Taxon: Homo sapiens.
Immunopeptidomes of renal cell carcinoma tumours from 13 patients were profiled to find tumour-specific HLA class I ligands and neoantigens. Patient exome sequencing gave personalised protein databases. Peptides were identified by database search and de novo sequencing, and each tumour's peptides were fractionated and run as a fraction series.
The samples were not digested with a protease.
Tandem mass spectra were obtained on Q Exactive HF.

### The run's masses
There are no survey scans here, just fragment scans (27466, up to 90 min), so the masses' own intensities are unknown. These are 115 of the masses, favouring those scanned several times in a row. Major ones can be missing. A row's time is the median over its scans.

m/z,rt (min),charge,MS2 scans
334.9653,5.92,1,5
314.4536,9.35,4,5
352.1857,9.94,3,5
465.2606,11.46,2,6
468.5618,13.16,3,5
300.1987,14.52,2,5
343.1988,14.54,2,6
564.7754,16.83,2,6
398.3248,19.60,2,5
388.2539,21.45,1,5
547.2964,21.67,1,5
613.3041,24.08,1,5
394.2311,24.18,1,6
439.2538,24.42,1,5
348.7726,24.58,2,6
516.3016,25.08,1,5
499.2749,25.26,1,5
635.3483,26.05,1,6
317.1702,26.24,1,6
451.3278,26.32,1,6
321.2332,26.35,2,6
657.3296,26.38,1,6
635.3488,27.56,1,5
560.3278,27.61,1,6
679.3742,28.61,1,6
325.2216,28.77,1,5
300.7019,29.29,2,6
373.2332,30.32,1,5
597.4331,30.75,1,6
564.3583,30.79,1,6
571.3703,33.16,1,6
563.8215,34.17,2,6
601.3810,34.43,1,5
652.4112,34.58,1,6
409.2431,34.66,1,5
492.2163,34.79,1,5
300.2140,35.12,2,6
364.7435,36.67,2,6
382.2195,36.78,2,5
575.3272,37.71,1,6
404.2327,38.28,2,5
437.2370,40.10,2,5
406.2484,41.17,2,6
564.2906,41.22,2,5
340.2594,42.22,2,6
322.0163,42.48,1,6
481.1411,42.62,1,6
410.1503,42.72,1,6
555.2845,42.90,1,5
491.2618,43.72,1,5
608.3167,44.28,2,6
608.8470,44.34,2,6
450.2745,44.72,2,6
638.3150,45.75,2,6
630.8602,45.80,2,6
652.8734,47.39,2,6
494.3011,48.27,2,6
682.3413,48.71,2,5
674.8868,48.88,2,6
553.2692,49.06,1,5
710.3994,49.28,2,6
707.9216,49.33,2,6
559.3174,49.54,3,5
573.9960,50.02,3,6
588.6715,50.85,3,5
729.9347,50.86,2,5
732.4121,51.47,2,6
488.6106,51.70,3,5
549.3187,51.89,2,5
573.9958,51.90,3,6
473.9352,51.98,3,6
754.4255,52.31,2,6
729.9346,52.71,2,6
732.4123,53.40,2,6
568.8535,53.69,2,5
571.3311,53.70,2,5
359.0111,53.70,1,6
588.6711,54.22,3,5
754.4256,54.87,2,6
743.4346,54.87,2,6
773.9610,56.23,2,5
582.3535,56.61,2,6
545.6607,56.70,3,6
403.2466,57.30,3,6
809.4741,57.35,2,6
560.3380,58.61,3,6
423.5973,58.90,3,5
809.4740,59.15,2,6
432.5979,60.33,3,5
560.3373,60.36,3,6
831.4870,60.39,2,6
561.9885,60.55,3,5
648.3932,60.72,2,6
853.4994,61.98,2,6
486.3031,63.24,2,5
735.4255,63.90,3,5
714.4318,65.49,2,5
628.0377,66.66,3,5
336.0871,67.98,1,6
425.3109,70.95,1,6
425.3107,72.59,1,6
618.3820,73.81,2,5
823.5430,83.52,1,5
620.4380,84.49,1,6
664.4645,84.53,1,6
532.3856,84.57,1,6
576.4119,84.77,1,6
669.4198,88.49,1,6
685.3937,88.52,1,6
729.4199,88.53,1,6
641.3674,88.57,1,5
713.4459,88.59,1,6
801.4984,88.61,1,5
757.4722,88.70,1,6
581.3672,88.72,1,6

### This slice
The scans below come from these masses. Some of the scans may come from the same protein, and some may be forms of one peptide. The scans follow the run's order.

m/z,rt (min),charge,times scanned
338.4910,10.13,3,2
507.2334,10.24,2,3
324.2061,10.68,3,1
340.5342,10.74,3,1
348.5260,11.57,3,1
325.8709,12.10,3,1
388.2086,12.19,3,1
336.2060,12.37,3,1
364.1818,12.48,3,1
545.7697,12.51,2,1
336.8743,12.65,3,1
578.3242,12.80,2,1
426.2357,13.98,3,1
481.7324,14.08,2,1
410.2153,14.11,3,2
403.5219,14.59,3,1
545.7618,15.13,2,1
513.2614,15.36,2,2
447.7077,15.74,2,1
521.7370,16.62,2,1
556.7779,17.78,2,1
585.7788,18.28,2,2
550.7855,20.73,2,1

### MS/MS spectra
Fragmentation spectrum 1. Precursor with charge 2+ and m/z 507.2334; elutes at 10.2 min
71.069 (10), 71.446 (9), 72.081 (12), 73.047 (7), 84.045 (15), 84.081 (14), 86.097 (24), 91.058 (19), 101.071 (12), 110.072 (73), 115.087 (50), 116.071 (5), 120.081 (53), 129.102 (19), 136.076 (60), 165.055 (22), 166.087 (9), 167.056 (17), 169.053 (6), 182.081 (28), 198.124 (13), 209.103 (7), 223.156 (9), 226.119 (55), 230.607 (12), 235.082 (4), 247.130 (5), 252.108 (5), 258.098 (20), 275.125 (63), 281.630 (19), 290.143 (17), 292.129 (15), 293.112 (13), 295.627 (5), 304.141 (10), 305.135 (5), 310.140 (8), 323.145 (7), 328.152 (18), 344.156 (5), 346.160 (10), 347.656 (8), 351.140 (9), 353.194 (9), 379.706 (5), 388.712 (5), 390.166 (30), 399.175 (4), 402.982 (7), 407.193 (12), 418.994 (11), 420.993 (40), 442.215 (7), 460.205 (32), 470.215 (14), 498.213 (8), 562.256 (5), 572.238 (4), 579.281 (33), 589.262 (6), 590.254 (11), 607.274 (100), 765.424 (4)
Peptide call: HHANFPQY
Estimated probability: 0.99
Protein: Probable ATP-dependent RNA helicase DDX17 (DDX17, Q92841)
Labelled peaks: {"y1": 182.081, "y2": 310.140, "y3": 407.193, "b2": 275.125, "b3": 346.160, "b4": 460.205, "b4++": 230.607, "b5": 607.274, "b5++": 304.141, "y2-H2O": 292.129, "y2-NH3": 293.112, "y3-NH3": 390.166, "b3-H2O": 328.152, "b5-H2O": 589.262, "b5-NH3++": 295.627, "b6-NH3++": 344.156, "a2": 247.130, "a5": 579.281, "internal-PQ-CO": 198.124, "internal-HA": 209.103, "internal-PQ": 226.119, "internal-HAN": 323.145, "internal-HANF": 470.215, "imm Q-NH3": 84.045, "imm Q": 101.071, "imm H": 110.072, "imm F": 120.081, "imm Y": 136.076}

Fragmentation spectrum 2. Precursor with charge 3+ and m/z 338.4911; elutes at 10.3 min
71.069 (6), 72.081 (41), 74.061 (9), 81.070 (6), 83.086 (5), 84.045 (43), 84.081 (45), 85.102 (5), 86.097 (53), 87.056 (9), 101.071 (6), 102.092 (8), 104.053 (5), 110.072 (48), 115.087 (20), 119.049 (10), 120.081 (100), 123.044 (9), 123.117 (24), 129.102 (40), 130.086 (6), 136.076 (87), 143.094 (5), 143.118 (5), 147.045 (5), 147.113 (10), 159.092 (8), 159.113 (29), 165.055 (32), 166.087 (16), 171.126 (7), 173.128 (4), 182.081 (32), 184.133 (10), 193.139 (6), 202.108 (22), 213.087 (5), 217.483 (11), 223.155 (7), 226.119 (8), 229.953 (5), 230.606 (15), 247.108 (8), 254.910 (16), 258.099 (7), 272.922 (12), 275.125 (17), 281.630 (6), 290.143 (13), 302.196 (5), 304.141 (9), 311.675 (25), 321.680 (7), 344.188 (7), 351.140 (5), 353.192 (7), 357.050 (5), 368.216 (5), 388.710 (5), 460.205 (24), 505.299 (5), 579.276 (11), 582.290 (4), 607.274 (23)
The same neutral mass as scan 1, at another charge and at about the same time. Shared peaks include scan 1's b2, b4, b4++, b5, b5++ and y1.
Peptide call: HHANFPQY
Estimated probability: 0.95
Protein: Probable ATP-dependent RNA helicase DDX17 (DDX17, Q92841)
Labelled peaks: {"y1": 182.081, "b2": 275.125, "b4": 460.205, "b4++": 230.606, "b5": 607.274, "b5++": 304.141, "a5": 579.276, "imm Q-NH3": 84.045, "imm N": 87.056, "imm Q": 101.071, "imm H": 110.072, "imm F": 120.081, "imm Y": 136.076}

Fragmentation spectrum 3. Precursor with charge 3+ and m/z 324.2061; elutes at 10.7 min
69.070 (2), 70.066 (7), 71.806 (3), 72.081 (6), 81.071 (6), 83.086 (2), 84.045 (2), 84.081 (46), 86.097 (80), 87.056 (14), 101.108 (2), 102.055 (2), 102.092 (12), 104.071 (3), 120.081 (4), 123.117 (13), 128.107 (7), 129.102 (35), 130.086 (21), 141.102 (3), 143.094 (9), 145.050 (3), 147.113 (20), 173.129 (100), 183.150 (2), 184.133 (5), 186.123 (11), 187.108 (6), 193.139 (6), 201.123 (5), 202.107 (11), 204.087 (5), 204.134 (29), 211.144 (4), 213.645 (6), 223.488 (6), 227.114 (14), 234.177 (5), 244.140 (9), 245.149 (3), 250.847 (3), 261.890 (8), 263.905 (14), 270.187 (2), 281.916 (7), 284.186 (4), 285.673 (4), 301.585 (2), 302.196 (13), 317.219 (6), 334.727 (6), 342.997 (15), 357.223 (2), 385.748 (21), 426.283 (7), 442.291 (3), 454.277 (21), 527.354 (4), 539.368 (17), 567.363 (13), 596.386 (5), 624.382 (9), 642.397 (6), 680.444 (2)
Peptide call: TVLRPSLGK
Estimated probability: 0.99
Protein: Wee1-like protein kinase 2 (WEE2, P0C1S8)
Labelled peaks: {"y1": 147.113, "y2": 204.134, "y3": 317.219, "y7++": 385.748, "b2": 201.123, "b5": 567.363, "b5++": 284.186, "y1-H2O": 129.102, "y1-NH3": 130.086, "y2-H2O": 186.123, "y2-NH3": 187.108, "a2": 173.129, "a5": 539.368, "internal-LRPS": 454.277, "imm P": 70.066, "imm V": 72.081, "imm K-NH3": 84.081, "imm L/I": 86.097, "imm K": 101.108}

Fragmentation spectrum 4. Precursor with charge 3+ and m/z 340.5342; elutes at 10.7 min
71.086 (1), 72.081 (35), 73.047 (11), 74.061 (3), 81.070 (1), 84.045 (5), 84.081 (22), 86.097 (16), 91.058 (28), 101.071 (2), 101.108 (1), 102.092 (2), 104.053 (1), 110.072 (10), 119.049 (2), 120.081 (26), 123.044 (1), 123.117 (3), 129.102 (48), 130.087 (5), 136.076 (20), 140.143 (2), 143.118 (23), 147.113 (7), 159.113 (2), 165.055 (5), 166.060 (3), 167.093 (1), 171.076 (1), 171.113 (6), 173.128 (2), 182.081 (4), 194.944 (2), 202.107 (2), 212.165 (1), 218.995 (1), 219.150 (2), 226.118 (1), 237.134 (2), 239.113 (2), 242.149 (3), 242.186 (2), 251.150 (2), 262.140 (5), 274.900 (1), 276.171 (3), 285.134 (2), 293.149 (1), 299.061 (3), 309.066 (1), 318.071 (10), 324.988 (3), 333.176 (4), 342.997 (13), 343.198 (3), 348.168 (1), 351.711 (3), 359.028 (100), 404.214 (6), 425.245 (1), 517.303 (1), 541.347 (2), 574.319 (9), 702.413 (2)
Peptide call: AVFKGIAADK
Estimated probability: 0.99
Protein: Synergin gamma (SYNRG, Q9UMZ2)
Labelled peaks: {"y1": 147.113, "y1++": 74.061, "y2": 262.140, "y3": 333.176, "y3++": 167.093, "y4": 404.214, "y5": 517.303, "y6": 574.319, "y7": 702.413, "y7++": 351.711, "y8++": 425.245, "b2": 171.113, "y1-H2O": 129.102, "y1-NH3": 130.087, "y7-NH3++": 343.198, "a2": 143.118, "internal-GIA": 242.149, "imm V": 72.081, "imm K-NH3": 84.081, "imm L/I": 86.097, "imm K": 101.108, "imm F": 120.081}

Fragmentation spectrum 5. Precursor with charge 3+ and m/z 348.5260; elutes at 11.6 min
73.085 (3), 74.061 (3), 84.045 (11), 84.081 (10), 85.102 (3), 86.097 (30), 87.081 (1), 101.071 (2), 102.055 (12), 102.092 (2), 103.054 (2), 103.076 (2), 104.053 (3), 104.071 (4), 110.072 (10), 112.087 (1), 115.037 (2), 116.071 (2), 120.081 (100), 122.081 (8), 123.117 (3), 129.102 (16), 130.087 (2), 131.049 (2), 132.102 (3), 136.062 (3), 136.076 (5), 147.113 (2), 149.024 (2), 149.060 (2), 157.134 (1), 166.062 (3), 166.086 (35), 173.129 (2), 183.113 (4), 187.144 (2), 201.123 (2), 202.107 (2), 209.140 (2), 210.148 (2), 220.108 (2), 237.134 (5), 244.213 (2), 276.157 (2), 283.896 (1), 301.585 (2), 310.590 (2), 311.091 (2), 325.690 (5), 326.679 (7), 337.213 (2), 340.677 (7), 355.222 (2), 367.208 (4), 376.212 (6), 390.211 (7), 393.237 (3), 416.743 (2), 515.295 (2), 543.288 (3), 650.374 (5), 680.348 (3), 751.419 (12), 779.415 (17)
Peptide call: VHRVTGEVF
Estimated probability: 0.98
Protein: Plexin-A3 (PLXNA3, P51805)
Labelled peaks: {"y1": 166.086, "b2": 237.134, "b3": 393.237, "b6": 650.374, "b6++": 325.690, "b7": 779.415, "b7++": 390.211, "b3-NH3": 376.212, "a2": 209.140, "a7": 751.419, "internal-VT-CO": 173.129, "internal-VT-H2O": 183.113, "internal-VT": 201.123, "imm T": 74.061, "imm E-H2O": 84.045, "imm E": 102.055, "imm H": 110.072, "imm R-NH3": 112.087, "imm F": 120.081}

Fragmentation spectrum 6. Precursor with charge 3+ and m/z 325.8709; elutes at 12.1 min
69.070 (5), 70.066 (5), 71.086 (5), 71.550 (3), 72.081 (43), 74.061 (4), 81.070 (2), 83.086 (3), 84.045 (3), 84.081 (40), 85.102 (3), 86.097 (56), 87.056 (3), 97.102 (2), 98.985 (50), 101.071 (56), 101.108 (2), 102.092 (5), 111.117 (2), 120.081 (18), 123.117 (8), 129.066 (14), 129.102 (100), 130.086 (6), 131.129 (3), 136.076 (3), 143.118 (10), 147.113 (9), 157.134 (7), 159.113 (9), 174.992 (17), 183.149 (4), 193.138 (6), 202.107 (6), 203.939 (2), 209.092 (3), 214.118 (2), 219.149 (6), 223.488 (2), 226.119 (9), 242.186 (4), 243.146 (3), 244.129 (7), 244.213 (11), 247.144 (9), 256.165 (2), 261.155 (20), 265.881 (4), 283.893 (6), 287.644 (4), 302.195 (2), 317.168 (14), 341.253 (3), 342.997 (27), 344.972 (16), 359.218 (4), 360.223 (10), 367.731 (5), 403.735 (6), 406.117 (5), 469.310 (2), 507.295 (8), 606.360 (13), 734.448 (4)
Peptide call: GAIKVFVNK
Estimated probability: 0.99
Protein: WD repeat-containing protein 44 (WDR44, Q5JSH3)
Labelled peaks: {"y1": 147.113, "y1++": 74.061, "y2": 261.155, "y3": 360.223, "y4": 507.295, "y5": 606.360, "y6": 734.448, "y6++": 367.731, "b2": 129.066, "b5": 469.310, "y1-H2O": 129.102, "y1-NH3": 130.086, "y2-H2O": 243.146, "y2-NH3": 244.129, "y6-NH3++": 359.218, "a2": 101.071, "internal-IKV": 341.253, "imm V": 72.081, "imm K-NH3": 84.081, "imm L/I": 86.097, "imm N": 87.056, "imm K": 101.108, "imm F": 120.081}

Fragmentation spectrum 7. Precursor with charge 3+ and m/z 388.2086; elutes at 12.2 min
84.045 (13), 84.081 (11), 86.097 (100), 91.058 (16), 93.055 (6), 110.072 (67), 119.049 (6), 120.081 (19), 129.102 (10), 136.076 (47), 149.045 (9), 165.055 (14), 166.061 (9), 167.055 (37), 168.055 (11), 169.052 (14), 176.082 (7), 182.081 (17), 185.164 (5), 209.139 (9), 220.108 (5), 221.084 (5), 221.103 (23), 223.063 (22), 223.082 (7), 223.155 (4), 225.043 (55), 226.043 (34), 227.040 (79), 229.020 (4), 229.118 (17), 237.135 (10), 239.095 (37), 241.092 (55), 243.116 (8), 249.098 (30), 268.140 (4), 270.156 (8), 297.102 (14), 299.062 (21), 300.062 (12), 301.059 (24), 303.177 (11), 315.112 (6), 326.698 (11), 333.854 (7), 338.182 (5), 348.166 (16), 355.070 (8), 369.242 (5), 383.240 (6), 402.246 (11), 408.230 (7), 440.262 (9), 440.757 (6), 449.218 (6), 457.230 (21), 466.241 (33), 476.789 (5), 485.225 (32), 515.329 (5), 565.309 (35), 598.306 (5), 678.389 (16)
Peptide call: (pyro)-QHVHLVQRY
Estimated probability: 0.99
Protein: MICAL-like protein 1 (MICALL1, Q8N3F8)
Labelled peaks: {"y1": 182.081, "y2": 338.182, "y3": 466.241, "y4": 565.309, "y5": 678.389, "y6++": 408.230, "b2": 249.098, "b3": 348.166, "b4": 485.225, "b4++": 243.116, "b5": 598.306, "y3-NH3": 449.218, "a1": 84.045, "a2": 221.103, "a4": 457.230, "imm L/I": 86.097, "imm H": 110.072, "imm Y": 136.076}

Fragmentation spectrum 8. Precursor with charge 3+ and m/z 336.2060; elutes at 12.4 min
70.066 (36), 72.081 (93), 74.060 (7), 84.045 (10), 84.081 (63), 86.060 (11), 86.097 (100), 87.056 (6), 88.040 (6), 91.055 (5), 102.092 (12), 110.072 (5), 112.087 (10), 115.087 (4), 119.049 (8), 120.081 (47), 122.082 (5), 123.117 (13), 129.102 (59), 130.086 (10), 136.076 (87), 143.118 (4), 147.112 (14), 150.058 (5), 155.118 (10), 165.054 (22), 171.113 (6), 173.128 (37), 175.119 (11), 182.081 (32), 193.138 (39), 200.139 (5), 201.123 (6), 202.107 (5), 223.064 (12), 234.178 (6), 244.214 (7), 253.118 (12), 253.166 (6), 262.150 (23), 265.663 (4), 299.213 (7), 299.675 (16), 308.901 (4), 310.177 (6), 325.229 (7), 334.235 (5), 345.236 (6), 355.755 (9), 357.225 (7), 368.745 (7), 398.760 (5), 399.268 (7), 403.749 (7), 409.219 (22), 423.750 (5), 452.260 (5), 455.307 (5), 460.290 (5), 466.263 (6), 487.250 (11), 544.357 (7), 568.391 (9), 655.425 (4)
Peptide call: SLRVAKVAY
Estimated probability: 0.99
Protein: Ectonucleoside triphosphate diphosphohydrolase 6 (ENTPD6, O75354)
Labelled peaks: {"y1": 182.081, "y2": 253.118, "y7++": 403.749, "y8++": 460.290, "b2": 201.123, "b3": 357.225, "b6": 655.425, "b7-H2O++": 368.745, "a2": 173.128, "internal-RVAK": 455.307, "imm V": 72.081, "imm K-NH3": 84.081, "imm L/I": 86.097, "imm R-NH3": 112.087, "imm Y": 136.076}

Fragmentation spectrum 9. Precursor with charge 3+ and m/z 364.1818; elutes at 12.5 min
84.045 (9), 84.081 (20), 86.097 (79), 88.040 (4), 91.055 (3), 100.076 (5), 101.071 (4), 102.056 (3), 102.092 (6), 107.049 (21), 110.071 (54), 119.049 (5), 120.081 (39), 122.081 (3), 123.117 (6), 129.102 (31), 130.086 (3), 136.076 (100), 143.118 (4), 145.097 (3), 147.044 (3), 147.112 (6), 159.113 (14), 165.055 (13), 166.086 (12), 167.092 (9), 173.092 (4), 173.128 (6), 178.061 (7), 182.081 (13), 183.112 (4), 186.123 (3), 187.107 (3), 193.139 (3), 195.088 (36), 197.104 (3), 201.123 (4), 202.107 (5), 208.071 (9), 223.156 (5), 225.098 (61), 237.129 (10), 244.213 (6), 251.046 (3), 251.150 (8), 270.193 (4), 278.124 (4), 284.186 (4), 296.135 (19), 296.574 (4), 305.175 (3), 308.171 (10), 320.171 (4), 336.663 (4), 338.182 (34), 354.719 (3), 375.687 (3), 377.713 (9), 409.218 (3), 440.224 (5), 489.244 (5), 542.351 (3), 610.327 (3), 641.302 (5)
Peptide call: SHIYTGHIY
Estimated probability: 0.98
Protein: Disintegrin and metalloproteinase domain-containing protein 10 (ADAM10, O14672)
Labelled peaks: {"y1": 182.081, "y4": 489.244, "b2": 225.098, "b3": 338.182, "b3-H2O": 320.171, "b6-H2O": 641.302, "a2": 197.104, "internal-GH-CO": 167.092, "internal-GH": 195.088, "internal-HI-CO": 223.156, "internal-HI": 251.150, "internal-TGH-H2O": 278.124, "internal-TGH": 296.135, "internal-GHI": 308.171, "internal-TGHI": 409.218, "imm L/I": 86.097, "imm H": 110.071, "imm Y": 136.076}

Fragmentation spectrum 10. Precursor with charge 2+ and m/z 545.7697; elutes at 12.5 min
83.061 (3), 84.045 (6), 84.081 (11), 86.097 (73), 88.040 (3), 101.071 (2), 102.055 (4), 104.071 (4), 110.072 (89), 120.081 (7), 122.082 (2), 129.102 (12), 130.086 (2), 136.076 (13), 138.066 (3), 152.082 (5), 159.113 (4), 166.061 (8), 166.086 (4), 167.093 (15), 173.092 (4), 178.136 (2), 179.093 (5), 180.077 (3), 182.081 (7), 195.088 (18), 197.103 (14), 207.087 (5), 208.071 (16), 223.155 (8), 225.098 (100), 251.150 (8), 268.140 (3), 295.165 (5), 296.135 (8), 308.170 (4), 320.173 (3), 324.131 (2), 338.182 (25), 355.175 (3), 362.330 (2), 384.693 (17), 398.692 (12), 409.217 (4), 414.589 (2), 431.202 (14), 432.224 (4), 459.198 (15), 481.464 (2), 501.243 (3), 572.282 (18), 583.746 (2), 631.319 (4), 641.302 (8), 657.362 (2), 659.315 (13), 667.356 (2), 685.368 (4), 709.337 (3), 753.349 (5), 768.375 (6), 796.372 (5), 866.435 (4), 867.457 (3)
The same neutral mass as scan 9, at another charge and at about the same time. Recurring here: scan 9's b2, b3 and y1.
Peptide call: SHIYTGHIY
Estimated probability: 0.99
Protein: Disintegrin and metalloproteinase domain-containing protein 10 (ADAM10, O14672)
Labelled peaks: {"y1": 182.081, "y2": 295.165, "y3": 432.224, "y6": 753.349, "y7": 866.435, "b2": 225.098, "b3": 338.182, "b4": 501.243, "b6": 659.315, "b7": 796.372, "b7++": 398.692, "y5-H2O": 572.282, "b2-H2O": 207.087, "b3-H2O": 320.173, "b6-H2O": 641.302, "a2": 197.103, "a6": 631.319, "a7": 768.375, "internal-GH-CO": 167.093, "internal-GH": 195.088, "internal-HI-CO": 223.155, "internal-HI": 251.150, "internal-TGH": 296.135, "internal-GHI": 308.170, "internal-TGHI": 409.217, "internal-YTGH": 459.198, "imm L/I": 86.097, "imm H": 110.072, "imm Y": 136.076}

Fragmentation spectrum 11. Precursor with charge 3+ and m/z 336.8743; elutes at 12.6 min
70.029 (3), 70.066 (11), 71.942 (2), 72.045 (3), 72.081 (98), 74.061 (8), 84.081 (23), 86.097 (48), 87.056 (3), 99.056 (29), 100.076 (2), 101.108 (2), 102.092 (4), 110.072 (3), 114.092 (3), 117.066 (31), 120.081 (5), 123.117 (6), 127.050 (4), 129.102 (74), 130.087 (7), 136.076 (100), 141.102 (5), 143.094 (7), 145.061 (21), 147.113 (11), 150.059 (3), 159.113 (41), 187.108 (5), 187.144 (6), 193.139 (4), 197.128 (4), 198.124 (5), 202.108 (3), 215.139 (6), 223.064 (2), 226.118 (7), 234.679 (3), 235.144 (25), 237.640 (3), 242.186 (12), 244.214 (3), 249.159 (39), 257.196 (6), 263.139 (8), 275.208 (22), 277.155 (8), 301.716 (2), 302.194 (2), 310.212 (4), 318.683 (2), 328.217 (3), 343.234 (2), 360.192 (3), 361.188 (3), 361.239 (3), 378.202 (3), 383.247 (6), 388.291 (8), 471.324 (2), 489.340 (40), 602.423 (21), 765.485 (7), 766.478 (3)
Peptide call: GSVYITLKK
Estimated probability: 0.99
Protein: Signal recognition particle 14 kDa protein (SRP14, P37108)
Labelled peaks: {"y1": 147.113, "y1++": 74.061, "y2": 275.208, "y3": 388.291, "y4": 489.340, "y5": 602.423, "y5++": 301.716, "y6": 765.485, "y6++": 383.247, "b2": 145.061, "y1-H2O": 129.102, "y1-NH3": 130.087, "y2-H2O": 257.196, "y4-H2O": 471.324, "b2-H2O": 127.050, "b3-H2O": 226.118, "a2": 117.066, "internal-SV-CO": 159.113, "internal-SV": 187.108, "internal-IT-CO": 187.144, "internal-IT-H2O": 197.128, "internal-IT": 215.139, "internal-VY-CO": 235.144, "internal-LK": 242.186, "internal-YI-CO": 249.159, "internal-VY": 263.139, "internal-YI": 277.155, "internal-TLK": 343.234, "internal-YIT-H2O": 360.192, "internal-YIT": 378.202, "imm V": 72.081, "imm K-NH3": 84.081, "imm L/I": 86.097, "imm K": 101.108, "imm Y": 136.076}

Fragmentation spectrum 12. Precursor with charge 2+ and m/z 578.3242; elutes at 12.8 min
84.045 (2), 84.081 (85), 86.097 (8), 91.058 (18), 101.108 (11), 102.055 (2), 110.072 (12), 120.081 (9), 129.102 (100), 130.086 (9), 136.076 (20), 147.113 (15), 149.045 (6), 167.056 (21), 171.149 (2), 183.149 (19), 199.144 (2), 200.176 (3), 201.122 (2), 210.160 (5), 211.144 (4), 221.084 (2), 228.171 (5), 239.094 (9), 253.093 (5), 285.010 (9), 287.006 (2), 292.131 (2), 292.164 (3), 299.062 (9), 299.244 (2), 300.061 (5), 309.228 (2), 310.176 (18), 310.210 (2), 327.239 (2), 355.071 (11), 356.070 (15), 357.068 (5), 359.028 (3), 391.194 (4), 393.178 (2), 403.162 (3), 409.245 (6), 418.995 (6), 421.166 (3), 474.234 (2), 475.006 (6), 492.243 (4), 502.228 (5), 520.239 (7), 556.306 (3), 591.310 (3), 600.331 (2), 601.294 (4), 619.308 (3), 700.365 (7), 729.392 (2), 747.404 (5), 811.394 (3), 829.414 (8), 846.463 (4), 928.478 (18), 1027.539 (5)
Peptide call: KVVEGSFVYK
Estimated probability: 0.99
Protein: Rab GDP dissociation inhibitor alpha (GDI1, P31150)
Labelled peaks: {"y1": 147.113, "y2": 310.176, "y3": 409.245, "y6": 700.365, "y7": 829.414, "y8": 928.478, "y9": 1027.539, "b2": 228.171, "b3": 327.239, "b6": 600.331, "b7": 747.404, "y1-H2O": 129.102, "y1-NH3": 130.086, "y2-H2O": 292.164, "y7-H2O": 811.394, "b2-H2O": 210.160, "b2-NH3": 211.144, "b3-H2O": 309.228, "b3-NH3": 310.210, "b7-H2O": 729.392, "a1": 101.108, "a2": 200.176, "a3": 299.244, "internal-GSF": 292.131, "internal-GSFV": 391.194, "imm E-H2O": 84.045, "imm K-NH3": 84.081, "imm E": 102.055, "imm F": 120.081, "imm Y": 136.076}

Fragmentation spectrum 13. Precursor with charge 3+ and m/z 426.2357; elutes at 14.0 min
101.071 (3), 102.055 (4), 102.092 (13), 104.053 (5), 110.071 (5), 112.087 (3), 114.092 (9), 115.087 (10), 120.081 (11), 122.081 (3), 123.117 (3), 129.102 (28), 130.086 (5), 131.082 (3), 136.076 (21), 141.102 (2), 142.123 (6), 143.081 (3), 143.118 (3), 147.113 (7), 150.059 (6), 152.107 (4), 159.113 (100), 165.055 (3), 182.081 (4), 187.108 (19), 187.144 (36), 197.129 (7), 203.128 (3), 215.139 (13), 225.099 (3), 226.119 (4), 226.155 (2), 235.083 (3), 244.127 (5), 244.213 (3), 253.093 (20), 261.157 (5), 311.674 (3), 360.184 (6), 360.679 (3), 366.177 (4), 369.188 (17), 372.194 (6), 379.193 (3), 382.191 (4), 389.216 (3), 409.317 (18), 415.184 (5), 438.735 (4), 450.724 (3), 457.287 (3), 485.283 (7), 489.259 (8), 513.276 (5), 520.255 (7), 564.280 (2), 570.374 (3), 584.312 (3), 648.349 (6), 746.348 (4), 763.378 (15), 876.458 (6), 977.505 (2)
Peptide call: SVLTIDKMQNK
Estimated probability: 0.99
Protein: Vascular endothelial growth factor receptor 1 (FLT1, P17948)
Labelled peaks: {"y1": 147.113, "y2": 261.157, "y2++": 131.082, "y3": 389.216, "y4": 520.255, "y5": 648.349, "y6": 763.378, "y6++": 382.191, "y7": 876.458, "y7++": 438.735, "y8": 977.505, "y8++": 489.259, "b2": 187.108, "y1-H2O": 129.102, "y1-NH3": 130.086, "y2-NH3": 244.127, "y3-NH3": 372.194, "y6-NH3": 746.348, "a2": 159.113, "imm Q": 101.071, "imm M": 104.053}

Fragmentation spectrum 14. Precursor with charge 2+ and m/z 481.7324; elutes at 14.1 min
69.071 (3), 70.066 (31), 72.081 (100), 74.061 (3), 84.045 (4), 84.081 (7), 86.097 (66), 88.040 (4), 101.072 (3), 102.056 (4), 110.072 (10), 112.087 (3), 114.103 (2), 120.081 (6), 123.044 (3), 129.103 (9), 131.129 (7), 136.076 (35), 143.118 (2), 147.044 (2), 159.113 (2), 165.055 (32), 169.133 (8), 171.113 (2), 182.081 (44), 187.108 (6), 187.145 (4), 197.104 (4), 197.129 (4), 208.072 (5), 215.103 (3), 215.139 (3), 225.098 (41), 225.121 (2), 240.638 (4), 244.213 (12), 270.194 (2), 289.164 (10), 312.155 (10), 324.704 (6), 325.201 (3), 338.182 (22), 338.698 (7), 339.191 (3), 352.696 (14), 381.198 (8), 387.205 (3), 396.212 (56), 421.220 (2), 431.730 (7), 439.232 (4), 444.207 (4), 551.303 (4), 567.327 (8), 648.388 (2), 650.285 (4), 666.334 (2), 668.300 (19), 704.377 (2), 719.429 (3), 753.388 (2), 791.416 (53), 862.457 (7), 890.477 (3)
Peptide call: SHITGGDIY
Estimated probability: 0.99
Protein: V-type proton ATPase catalytic subunit A (ATP6V1A, P38606)
Labelled peaks: {"y1": 182.081, "b2": 225.098, "b3": 338.182, "b4": 439.232, "b7": 668.300, "b4-H2O": 421.220, "b7-H2O": 650.285, "a2": 197.104, "imm T": 74.061, "imm L/I": 86.097, "imm D": 88.040, "imm H": 110.072, "imm Y": 136.076}

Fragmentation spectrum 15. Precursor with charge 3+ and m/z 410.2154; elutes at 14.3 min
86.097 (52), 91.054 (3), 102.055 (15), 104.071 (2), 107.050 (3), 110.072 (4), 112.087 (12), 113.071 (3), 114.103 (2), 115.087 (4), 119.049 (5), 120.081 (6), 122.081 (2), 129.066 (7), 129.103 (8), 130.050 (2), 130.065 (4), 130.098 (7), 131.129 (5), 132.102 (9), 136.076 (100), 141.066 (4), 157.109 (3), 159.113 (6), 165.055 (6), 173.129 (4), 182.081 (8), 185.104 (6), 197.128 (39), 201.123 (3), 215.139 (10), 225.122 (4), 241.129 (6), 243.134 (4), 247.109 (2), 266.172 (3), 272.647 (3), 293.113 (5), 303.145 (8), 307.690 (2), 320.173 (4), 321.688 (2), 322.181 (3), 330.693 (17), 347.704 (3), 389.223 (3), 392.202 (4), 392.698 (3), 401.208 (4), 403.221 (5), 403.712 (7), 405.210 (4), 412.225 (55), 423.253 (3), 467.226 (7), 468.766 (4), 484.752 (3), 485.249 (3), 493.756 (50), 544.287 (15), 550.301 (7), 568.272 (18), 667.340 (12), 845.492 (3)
Peptide call: ELYRVTREY
Estimated probability: 0.99
Protein: Tumor necrosis factor alpha-induced protein 8 (TNFAIP8, O95379)
Labelled peaks: {"y1": 182.081, "y3": 467.226, "y4": 568.272, "y5": 667.340, "y6++": 412.225, "y7++": 493.756, "y8++": 550.301, "b2": 243.134, "y2-H2O": 293.113, "y6-H2O++": 403.221, "y6-NH3++": 403.712, "y7-H2O++": 484.752, "b2-H2O": 225.122, "b4-H2O": 544.287, "b4-H2O++": 272.647, "b5-H2O++": 322.181, "a1": 102.055, "a2": 215.139, "internal-VT-CO": 173.129, "internal-VT": 201.123, "internal-YR": 320.173, "imm L/I": 86.097, "imm R-NH3": 112.087, "imm Y": 136.076}

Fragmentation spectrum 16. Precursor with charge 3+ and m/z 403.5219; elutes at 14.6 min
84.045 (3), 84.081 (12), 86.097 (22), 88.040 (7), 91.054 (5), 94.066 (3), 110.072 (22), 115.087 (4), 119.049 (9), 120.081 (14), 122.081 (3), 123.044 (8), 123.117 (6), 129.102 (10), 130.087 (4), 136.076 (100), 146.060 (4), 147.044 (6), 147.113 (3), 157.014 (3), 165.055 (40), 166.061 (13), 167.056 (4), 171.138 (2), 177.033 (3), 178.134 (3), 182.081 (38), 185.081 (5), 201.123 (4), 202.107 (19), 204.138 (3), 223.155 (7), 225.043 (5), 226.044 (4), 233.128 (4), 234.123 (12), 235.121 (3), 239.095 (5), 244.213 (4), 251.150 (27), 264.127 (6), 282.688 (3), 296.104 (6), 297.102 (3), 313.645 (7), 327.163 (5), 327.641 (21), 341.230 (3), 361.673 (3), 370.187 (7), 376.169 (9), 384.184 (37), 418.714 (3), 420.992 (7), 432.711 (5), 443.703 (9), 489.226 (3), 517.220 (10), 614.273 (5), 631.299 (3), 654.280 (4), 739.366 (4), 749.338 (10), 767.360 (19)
Peptide call: LHMDRNPYY
Estimated probability: 0.99
Protein: Rab GDP dissociation inhibitor alpha (GDI1, P31150) (or a close relative)
Labelled peaks: {"y1": 182.081, "b2": 251.150, "b5++": 327.163, "b6": 767.360, "b6++": 384.184, "b7++": 432.711, "a2": 223.155, "a6": 739.366, "internal-MDRN": 517.220, "imm L/I": 86.097, "imm D": 88.040, "imm H": 110.072, "imm Y": 136.076}

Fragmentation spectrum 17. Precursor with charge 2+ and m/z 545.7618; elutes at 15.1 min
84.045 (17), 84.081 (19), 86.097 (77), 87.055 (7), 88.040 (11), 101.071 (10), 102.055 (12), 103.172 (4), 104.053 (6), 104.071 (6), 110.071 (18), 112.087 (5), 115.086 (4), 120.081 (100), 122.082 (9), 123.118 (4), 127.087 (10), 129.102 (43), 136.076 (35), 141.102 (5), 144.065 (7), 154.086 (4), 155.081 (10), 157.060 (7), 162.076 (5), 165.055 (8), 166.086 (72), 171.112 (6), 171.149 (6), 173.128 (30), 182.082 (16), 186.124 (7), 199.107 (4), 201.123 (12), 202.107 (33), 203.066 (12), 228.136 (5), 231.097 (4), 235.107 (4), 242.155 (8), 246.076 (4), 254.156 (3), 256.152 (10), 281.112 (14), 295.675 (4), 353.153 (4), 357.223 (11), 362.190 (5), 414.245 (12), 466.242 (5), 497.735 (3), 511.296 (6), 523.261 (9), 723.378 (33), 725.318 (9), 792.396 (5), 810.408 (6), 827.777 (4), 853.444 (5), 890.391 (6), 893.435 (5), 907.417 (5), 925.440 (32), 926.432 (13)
Peptide call: TVRGPPDSDF
Estimated probability: 0.99
Protein: Ubiquitin-conjugating enzyme E2 J1 (UBE2J1, Q9Y385)
Labelled peaks: {"y1": 166.086, "y2": 281.112, "y8": 890.391, "b2": 201.123, "b3": 357.223, "b4": 414.245, "b5": 511.296, "b5++": 256.152, "b7": 723.378, "b7++": 362.190, "b8": 810.408, "b9": 925.440, "b6-H2O++": 295.675, "b8-H2O": 792.396, "b9-H2O": 907.417, "a2": 173.128, "internal-GP-CO": 127.087, "internal-GP": 155.081, "internal-DS": 203.066, "imm D": 88.040, "imm R-NH3": 112.087, "imm F": 120.081}

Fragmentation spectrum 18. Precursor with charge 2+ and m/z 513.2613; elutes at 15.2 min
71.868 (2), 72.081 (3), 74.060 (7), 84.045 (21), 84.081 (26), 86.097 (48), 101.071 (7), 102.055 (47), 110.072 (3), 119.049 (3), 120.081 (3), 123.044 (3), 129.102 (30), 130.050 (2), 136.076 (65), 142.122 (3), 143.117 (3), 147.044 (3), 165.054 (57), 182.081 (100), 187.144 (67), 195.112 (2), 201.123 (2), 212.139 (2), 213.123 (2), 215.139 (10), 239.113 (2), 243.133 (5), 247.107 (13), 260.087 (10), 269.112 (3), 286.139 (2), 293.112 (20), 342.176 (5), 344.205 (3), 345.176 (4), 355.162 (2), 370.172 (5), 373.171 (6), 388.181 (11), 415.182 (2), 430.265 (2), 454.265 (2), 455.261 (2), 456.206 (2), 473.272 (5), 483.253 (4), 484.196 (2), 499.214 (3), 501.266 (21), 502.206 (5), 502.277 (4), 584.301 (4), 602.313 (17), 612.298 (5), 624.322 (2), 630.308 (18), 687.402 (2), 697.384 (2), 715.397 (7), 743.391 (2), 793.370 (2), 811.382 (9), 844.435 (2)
Peptide call: TIKSGDLEY
Estimated probability: 0.85
Protein: C1GALT1-specific chaperone 1 (C1GALT1C1, Q96EU7)
Labelled peaks: {"y1": 182.081, "y7": 811.382, "b2": 215.139, "b4": 430.265, "b6": 602.313, "b7": 715.397, "b8": 844.435, "y2-H2O": 293.112, "y7-H2O": 793.370, "b6-H2O": 584.301, "b7-H2O": 697.384, "a1": 74.060, "a2": 187.144, "a7": 687.402, "internal-LE": 243.133, "internal-SGD": 260.087, "internal-GDL": 286.139, "internal-SGDL": 373.171, "internal-KSGD": 388.181, "internal-GDLE": 415.182, "imm E-H2O": 84.045, "imm K-NH3": 84.081, "imm L/I": 86.097, "imm E": 102.055, "imm Y": 136.076}

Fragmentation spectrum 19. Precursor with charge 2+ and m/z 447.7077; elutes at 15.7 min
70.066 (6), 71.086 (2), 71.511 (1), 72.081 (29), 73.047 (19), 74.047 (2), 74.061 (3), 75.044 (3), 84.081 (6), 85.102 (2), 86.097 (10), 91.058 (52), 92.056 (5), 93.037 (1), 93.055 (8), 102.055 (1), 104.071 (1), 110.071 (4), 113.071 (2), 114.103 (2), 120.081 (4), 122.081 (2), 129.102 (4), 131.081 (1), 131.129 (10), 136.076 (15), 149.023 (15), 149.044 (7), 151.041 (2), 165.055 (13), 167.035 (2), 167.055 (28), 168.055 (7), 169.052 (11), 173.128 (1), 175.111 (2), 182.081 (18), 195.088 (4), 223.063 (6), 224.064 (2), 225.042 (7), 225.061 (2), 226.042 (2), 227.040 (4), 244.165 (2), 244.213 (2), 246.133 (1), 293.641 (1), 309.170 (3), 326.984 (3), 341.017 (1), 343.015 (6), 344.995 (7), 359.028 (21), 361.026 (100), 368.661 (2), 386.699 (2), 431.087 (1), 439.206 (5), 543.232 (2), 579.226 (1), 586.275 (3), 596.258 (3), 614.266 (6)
Peptide call: GHGSFGAVY
Estimated probability: 0.95
Protein: Serine/threonine-protein kinase TAO1 (TAOK1, Q7L7X3) (or a close relative)
Labelled peaks: {"y1": 182.081, "b2": 195.088, "b6": 543.232, "b7": 614.266, "b7-H2O": 596.258, "a7": 586.275, "imm V": 72.081, "imm H": 110.071, "imm F": 120.081, "imm Y": 136.076}

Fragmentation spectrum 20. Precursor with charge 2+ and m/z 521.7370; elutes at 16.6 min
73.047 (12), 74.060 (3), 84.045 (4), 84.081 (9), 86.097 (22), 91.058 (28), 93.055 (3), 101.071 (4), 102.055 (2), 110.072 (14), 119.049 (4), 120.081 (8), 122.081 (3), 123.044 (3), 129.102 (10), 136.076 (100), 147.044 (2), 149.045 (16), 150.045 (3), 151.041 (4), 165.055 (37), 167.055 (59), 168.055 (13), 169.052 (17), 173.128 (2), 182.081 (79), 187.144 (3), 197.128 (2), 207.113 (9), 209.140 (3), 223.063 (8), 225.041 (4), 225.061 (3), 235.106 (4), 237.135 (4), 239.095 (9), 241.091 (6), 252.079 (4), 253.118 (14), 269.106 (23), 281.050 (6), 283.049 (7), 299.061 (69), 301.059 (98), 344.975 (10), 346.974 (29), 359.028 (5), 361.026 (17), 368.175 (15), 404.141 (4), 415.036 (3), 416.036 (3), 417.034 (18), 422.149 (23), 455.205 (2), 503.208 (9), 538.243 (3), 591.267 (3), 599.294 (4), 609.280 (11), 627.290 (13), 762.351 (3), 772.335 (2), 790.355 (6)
Peptide call: MHVSTAYAY
Estimated probability: 0.99
Protein: Fatty acyl-CoA reductase 1 (FAR1, Q8WVX9)
Labelled peaks: {"y1": 182.081, "y2": 253.118, "b2": 269.106, "b3": 368.175, "b4": 455.205, "b6": 627.290, "b7": 790.355, "y2-H2O": 235.106, "b5-H2O": 538.243, "b6-H2O": 609.280, "a6": 599.294, "imm T": 74.060, "imm H": 110.072, "imm Y": 136.076}

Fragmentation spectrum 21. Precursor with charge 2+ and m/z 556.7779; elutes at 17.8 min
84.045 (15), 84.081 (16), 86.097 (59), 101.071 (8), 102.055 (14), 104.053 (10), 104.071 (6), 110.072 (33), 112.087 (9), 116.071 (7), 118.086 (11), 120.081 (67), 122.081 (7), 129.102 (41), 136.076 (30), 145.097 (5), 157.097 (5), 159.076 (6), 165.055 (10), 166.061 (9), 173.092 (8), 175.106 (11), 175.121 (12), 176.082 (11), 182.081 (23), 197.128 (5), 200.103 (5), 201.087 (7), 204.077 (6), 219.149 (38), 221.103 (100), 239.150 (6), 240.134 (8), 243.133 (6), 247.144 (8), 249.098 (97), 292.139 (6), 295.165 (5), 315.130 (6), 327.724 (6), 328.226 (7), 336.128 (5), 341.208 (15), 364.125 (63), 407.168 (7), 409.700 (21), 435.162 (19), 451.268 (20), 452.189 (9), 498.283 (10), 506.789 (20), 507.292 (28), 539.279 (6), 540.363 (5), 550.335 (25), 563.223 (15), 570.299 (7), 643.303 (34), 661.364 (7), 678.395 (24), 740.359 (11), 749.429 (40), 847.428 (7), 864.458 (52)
Peptide call: (pyro)-QHDAQVRLY
Estimated probability: 0.99
Protein: Lamin-B1 (LMNB1, P20700)
Labelled peaks: {"y1": 182.081, "y2": 295.165, "y3": 451.268, "y4": 550.335, "y5": 678.395, "y6": 749.429, "y7": 864.458, "b2": 249.098, "b3": 364.125, "b4": 435.162, "b5": 563.223, "b7++": 409.700, "y5-NH3": 661.364, "y7-NH3": 847.428, "a1": 84.045, "a2": 221.103, "a3": 336.128, "a4": 407.168, "internal-AQ": 200.103, "internal-DAQ": 315.130, "internal-HDAQ": 452.189, "imm L/I": 86.097, "imm Q": 101.071, "imm H": 110.072, "imm R-NH3": 112.087, "imm Y": 136.076}

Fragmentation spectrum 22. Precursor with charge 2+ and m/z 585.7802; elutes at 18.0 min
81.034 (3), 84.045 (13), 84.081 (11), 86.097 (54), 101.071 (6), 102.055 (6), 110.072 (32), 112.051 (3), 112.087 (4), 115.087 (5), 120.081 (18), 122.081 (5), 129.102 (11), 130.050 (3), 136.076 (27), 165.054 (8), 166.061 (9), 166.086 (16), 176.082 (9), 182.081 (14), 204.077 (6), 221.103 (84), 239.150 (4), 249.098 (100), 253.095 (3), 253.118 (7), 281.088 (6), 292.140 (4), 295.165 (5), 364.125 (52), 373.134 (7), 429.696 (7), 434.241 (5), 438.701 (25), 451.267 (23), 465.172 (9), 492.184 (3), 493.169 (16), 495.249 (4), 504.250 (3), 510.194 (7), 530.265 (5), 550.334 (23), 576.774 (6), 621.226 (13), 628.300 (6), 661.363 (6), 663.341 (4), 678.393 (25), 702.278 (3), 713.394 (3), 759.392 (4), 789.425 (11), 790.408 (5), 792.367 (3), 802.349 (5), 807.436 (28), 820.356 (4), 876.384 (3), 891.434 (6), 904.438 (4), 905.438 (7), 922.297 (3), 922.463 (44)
Peptide call: (pyro)-QHDEQVRLY
Estimated probability: 0.99
Protein: Lamin-B2 (LMNB2, Q03252)
Labelled peaks: {"y1": 182.081, "y2": 295.165, "y3": 451.267, "y4": 550.334, "y5": 678.393, "y6": 807.436, "y7": 922.463, "y8++": 530.265, "b2": 249.098, "b3": 364.125, "b4": 493.169, "b5": 621.226, "b7++": 438.701, "b8++": 495.249, "y3-NH3": 434.241, "y5-NH3": 661.363, "y6-H2O": 789.425, "y6-NH3": 790.408, "y7-NH3": 905.438, "b6-H2O": 702.278, "b7-H2O++": 429.696, "a1": 84.045, "a2": 221.103, "a4": 465.172, "precursor-H2O++": 576.774, "internal-HD": 253.095, "internal-DEQ": 373.134, "internal-HDEQ": 510.194, "imm L/I": 86.097, "imm Q": 101.071, "imm E": 102.055, "imm H": 110.072, "imm R-NH3": 112.087, "imm Y": 136.076}

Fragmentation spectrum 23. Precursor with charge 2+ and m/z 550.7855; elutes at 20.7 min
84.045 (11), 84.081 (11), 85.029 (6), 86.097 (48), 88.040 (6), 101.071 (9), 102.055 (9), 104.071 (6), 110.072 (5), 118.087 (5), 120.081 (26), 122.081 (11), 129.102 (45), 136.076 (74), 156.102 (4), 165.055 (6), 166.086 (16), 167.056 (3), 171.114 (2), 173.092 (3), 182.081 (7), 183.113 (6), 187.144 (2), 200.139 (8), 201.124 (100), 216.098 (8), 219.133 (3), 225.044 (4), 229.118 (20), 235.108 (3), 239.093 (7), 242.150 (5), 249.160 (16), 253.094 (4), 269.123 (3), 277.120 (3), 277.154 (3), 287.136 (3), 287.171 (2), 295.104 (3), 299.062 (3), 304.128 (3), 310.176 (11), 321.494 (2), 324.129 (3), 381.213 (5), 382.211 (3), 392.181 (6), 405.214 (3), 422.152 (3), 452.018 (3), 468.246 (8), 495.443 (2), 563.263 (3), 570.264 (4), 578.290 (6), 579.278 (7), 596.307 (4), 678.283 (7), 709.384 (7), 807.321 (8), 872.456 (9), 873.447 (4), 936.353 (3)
Peptide call: DIYIQSAKY
Estimated probability: 0.99
Protein: Tetratricopeptide repeat protein 21B (TTC21B, Q7Z4L5)
Labelled peaks: {"y1": 182.081, "y2": 310.176, "y3": 381.213, "y4": 468.246, "y5": 596.307, "y6": 709.384, "y7": 872.456, "b2": 229.118, "b3": 392.181, "y5-H2O": 578.290, "y5-NH3": 579.278, "a1": 88.040, "a2": 201.124, "internal-AK": 200.139, "internal-QS": 216.098, "internal-IQ": 242.150, "internal-IY-CO": 249.160, "internal-QSA-H2O": 269.123, "internal-IY": 277.154, "internal-QSA": 287.136, "internal-SAK": 287.171, "internal-YIQ": 405.214, "imm Q-NH3": 84.045, "imm K-NH3": 84.081, "imm L/I": 86.097, "imm Q": 101.071, "imm Y": 136.076}

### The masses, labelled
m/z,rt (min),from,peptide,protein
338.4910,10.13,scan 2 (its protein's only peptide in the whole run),HHANFPQY,DDX17 (rests on one peptide)
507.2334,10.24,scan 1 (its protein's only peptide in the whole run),HHANFPQY,DDX17 (rests on one peptide)
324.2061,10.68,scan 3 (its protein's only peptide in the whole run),TVLRPSLGK,WEE2 (rests on one peptide)
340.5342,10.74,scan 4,AVFKGIAADK,SYNRG
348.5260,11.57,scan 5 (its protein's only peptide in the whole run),VHRVTGEVF,PLXNA3 (rests on one peptide)
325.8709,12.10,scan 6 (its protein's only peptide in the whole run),GAIKVFVNK,WDR44 (rests on one peptide)
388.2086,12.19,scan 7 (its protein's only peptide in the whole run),(pyro)-QHVHLVQRY,MICALL1 (rests on one peptide)
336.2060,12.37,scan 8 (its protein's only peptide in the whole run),SLRVAKVAY,ENTPD6 (rests on one peptide)
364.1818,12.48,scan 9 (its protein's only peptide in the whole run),SHIYTGHIY,ADAM10 (rests on one peptide)
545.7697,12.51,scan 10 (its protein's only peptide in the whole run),SHIYTGHIY,ADAM10 (rests on one peptide)
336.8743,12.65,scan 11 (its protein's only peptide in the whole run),GSVYITLKK,SRP14 (rests on one peptide)
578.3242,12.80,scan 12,KVVEGSFVYK,GDI1
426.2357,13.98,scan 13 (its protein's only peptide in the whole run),SVLTIDKMQNK,FLT1 (rests on one peptide)
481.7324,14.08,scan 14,SHITGGDIY,ATP6V1A
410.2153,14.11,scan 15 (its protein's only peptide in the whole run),ELYRVTREY,TNFAIP8 (rests on one peptide)
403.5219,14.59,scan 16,LHMDRNPYY,GDI1 (or a close relative)
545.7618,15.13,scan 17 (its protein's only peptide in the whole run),TVRGPPDSDF,UBE2J1 (rests on one peptide)
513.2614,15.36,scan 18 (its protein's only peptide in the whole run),TIKSGDLEY,C1GALT1C1 (rests on one peptide)
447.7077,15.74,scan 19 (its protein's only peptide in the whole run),GHGSFGAVY,TAOK1 (or a close relative) (rests on one peptide)
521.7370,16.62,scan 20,MHVSTAYAY,FAR1
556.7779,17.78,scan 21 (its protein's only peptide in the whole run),(pyro)-QHDAQVRLY,LMNB1 (rests on one peptide)
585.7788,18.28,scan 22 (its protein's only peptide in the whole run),(pyro)-QHDEQVRLY,LMNB2 (rests on one peptide)
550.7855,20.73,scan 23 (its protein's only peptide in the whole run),DIYIQSAKY,TTC21B (rests on one peptide)

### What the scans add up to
- Scans 12 and 16: 2 peptides of Rab GDP dissociation inhibitor alpha (GDI1, P31150). These scans cover residues 31-39 and 103-112 of its 447 residues. 1 of the peptides could also come from a close relative.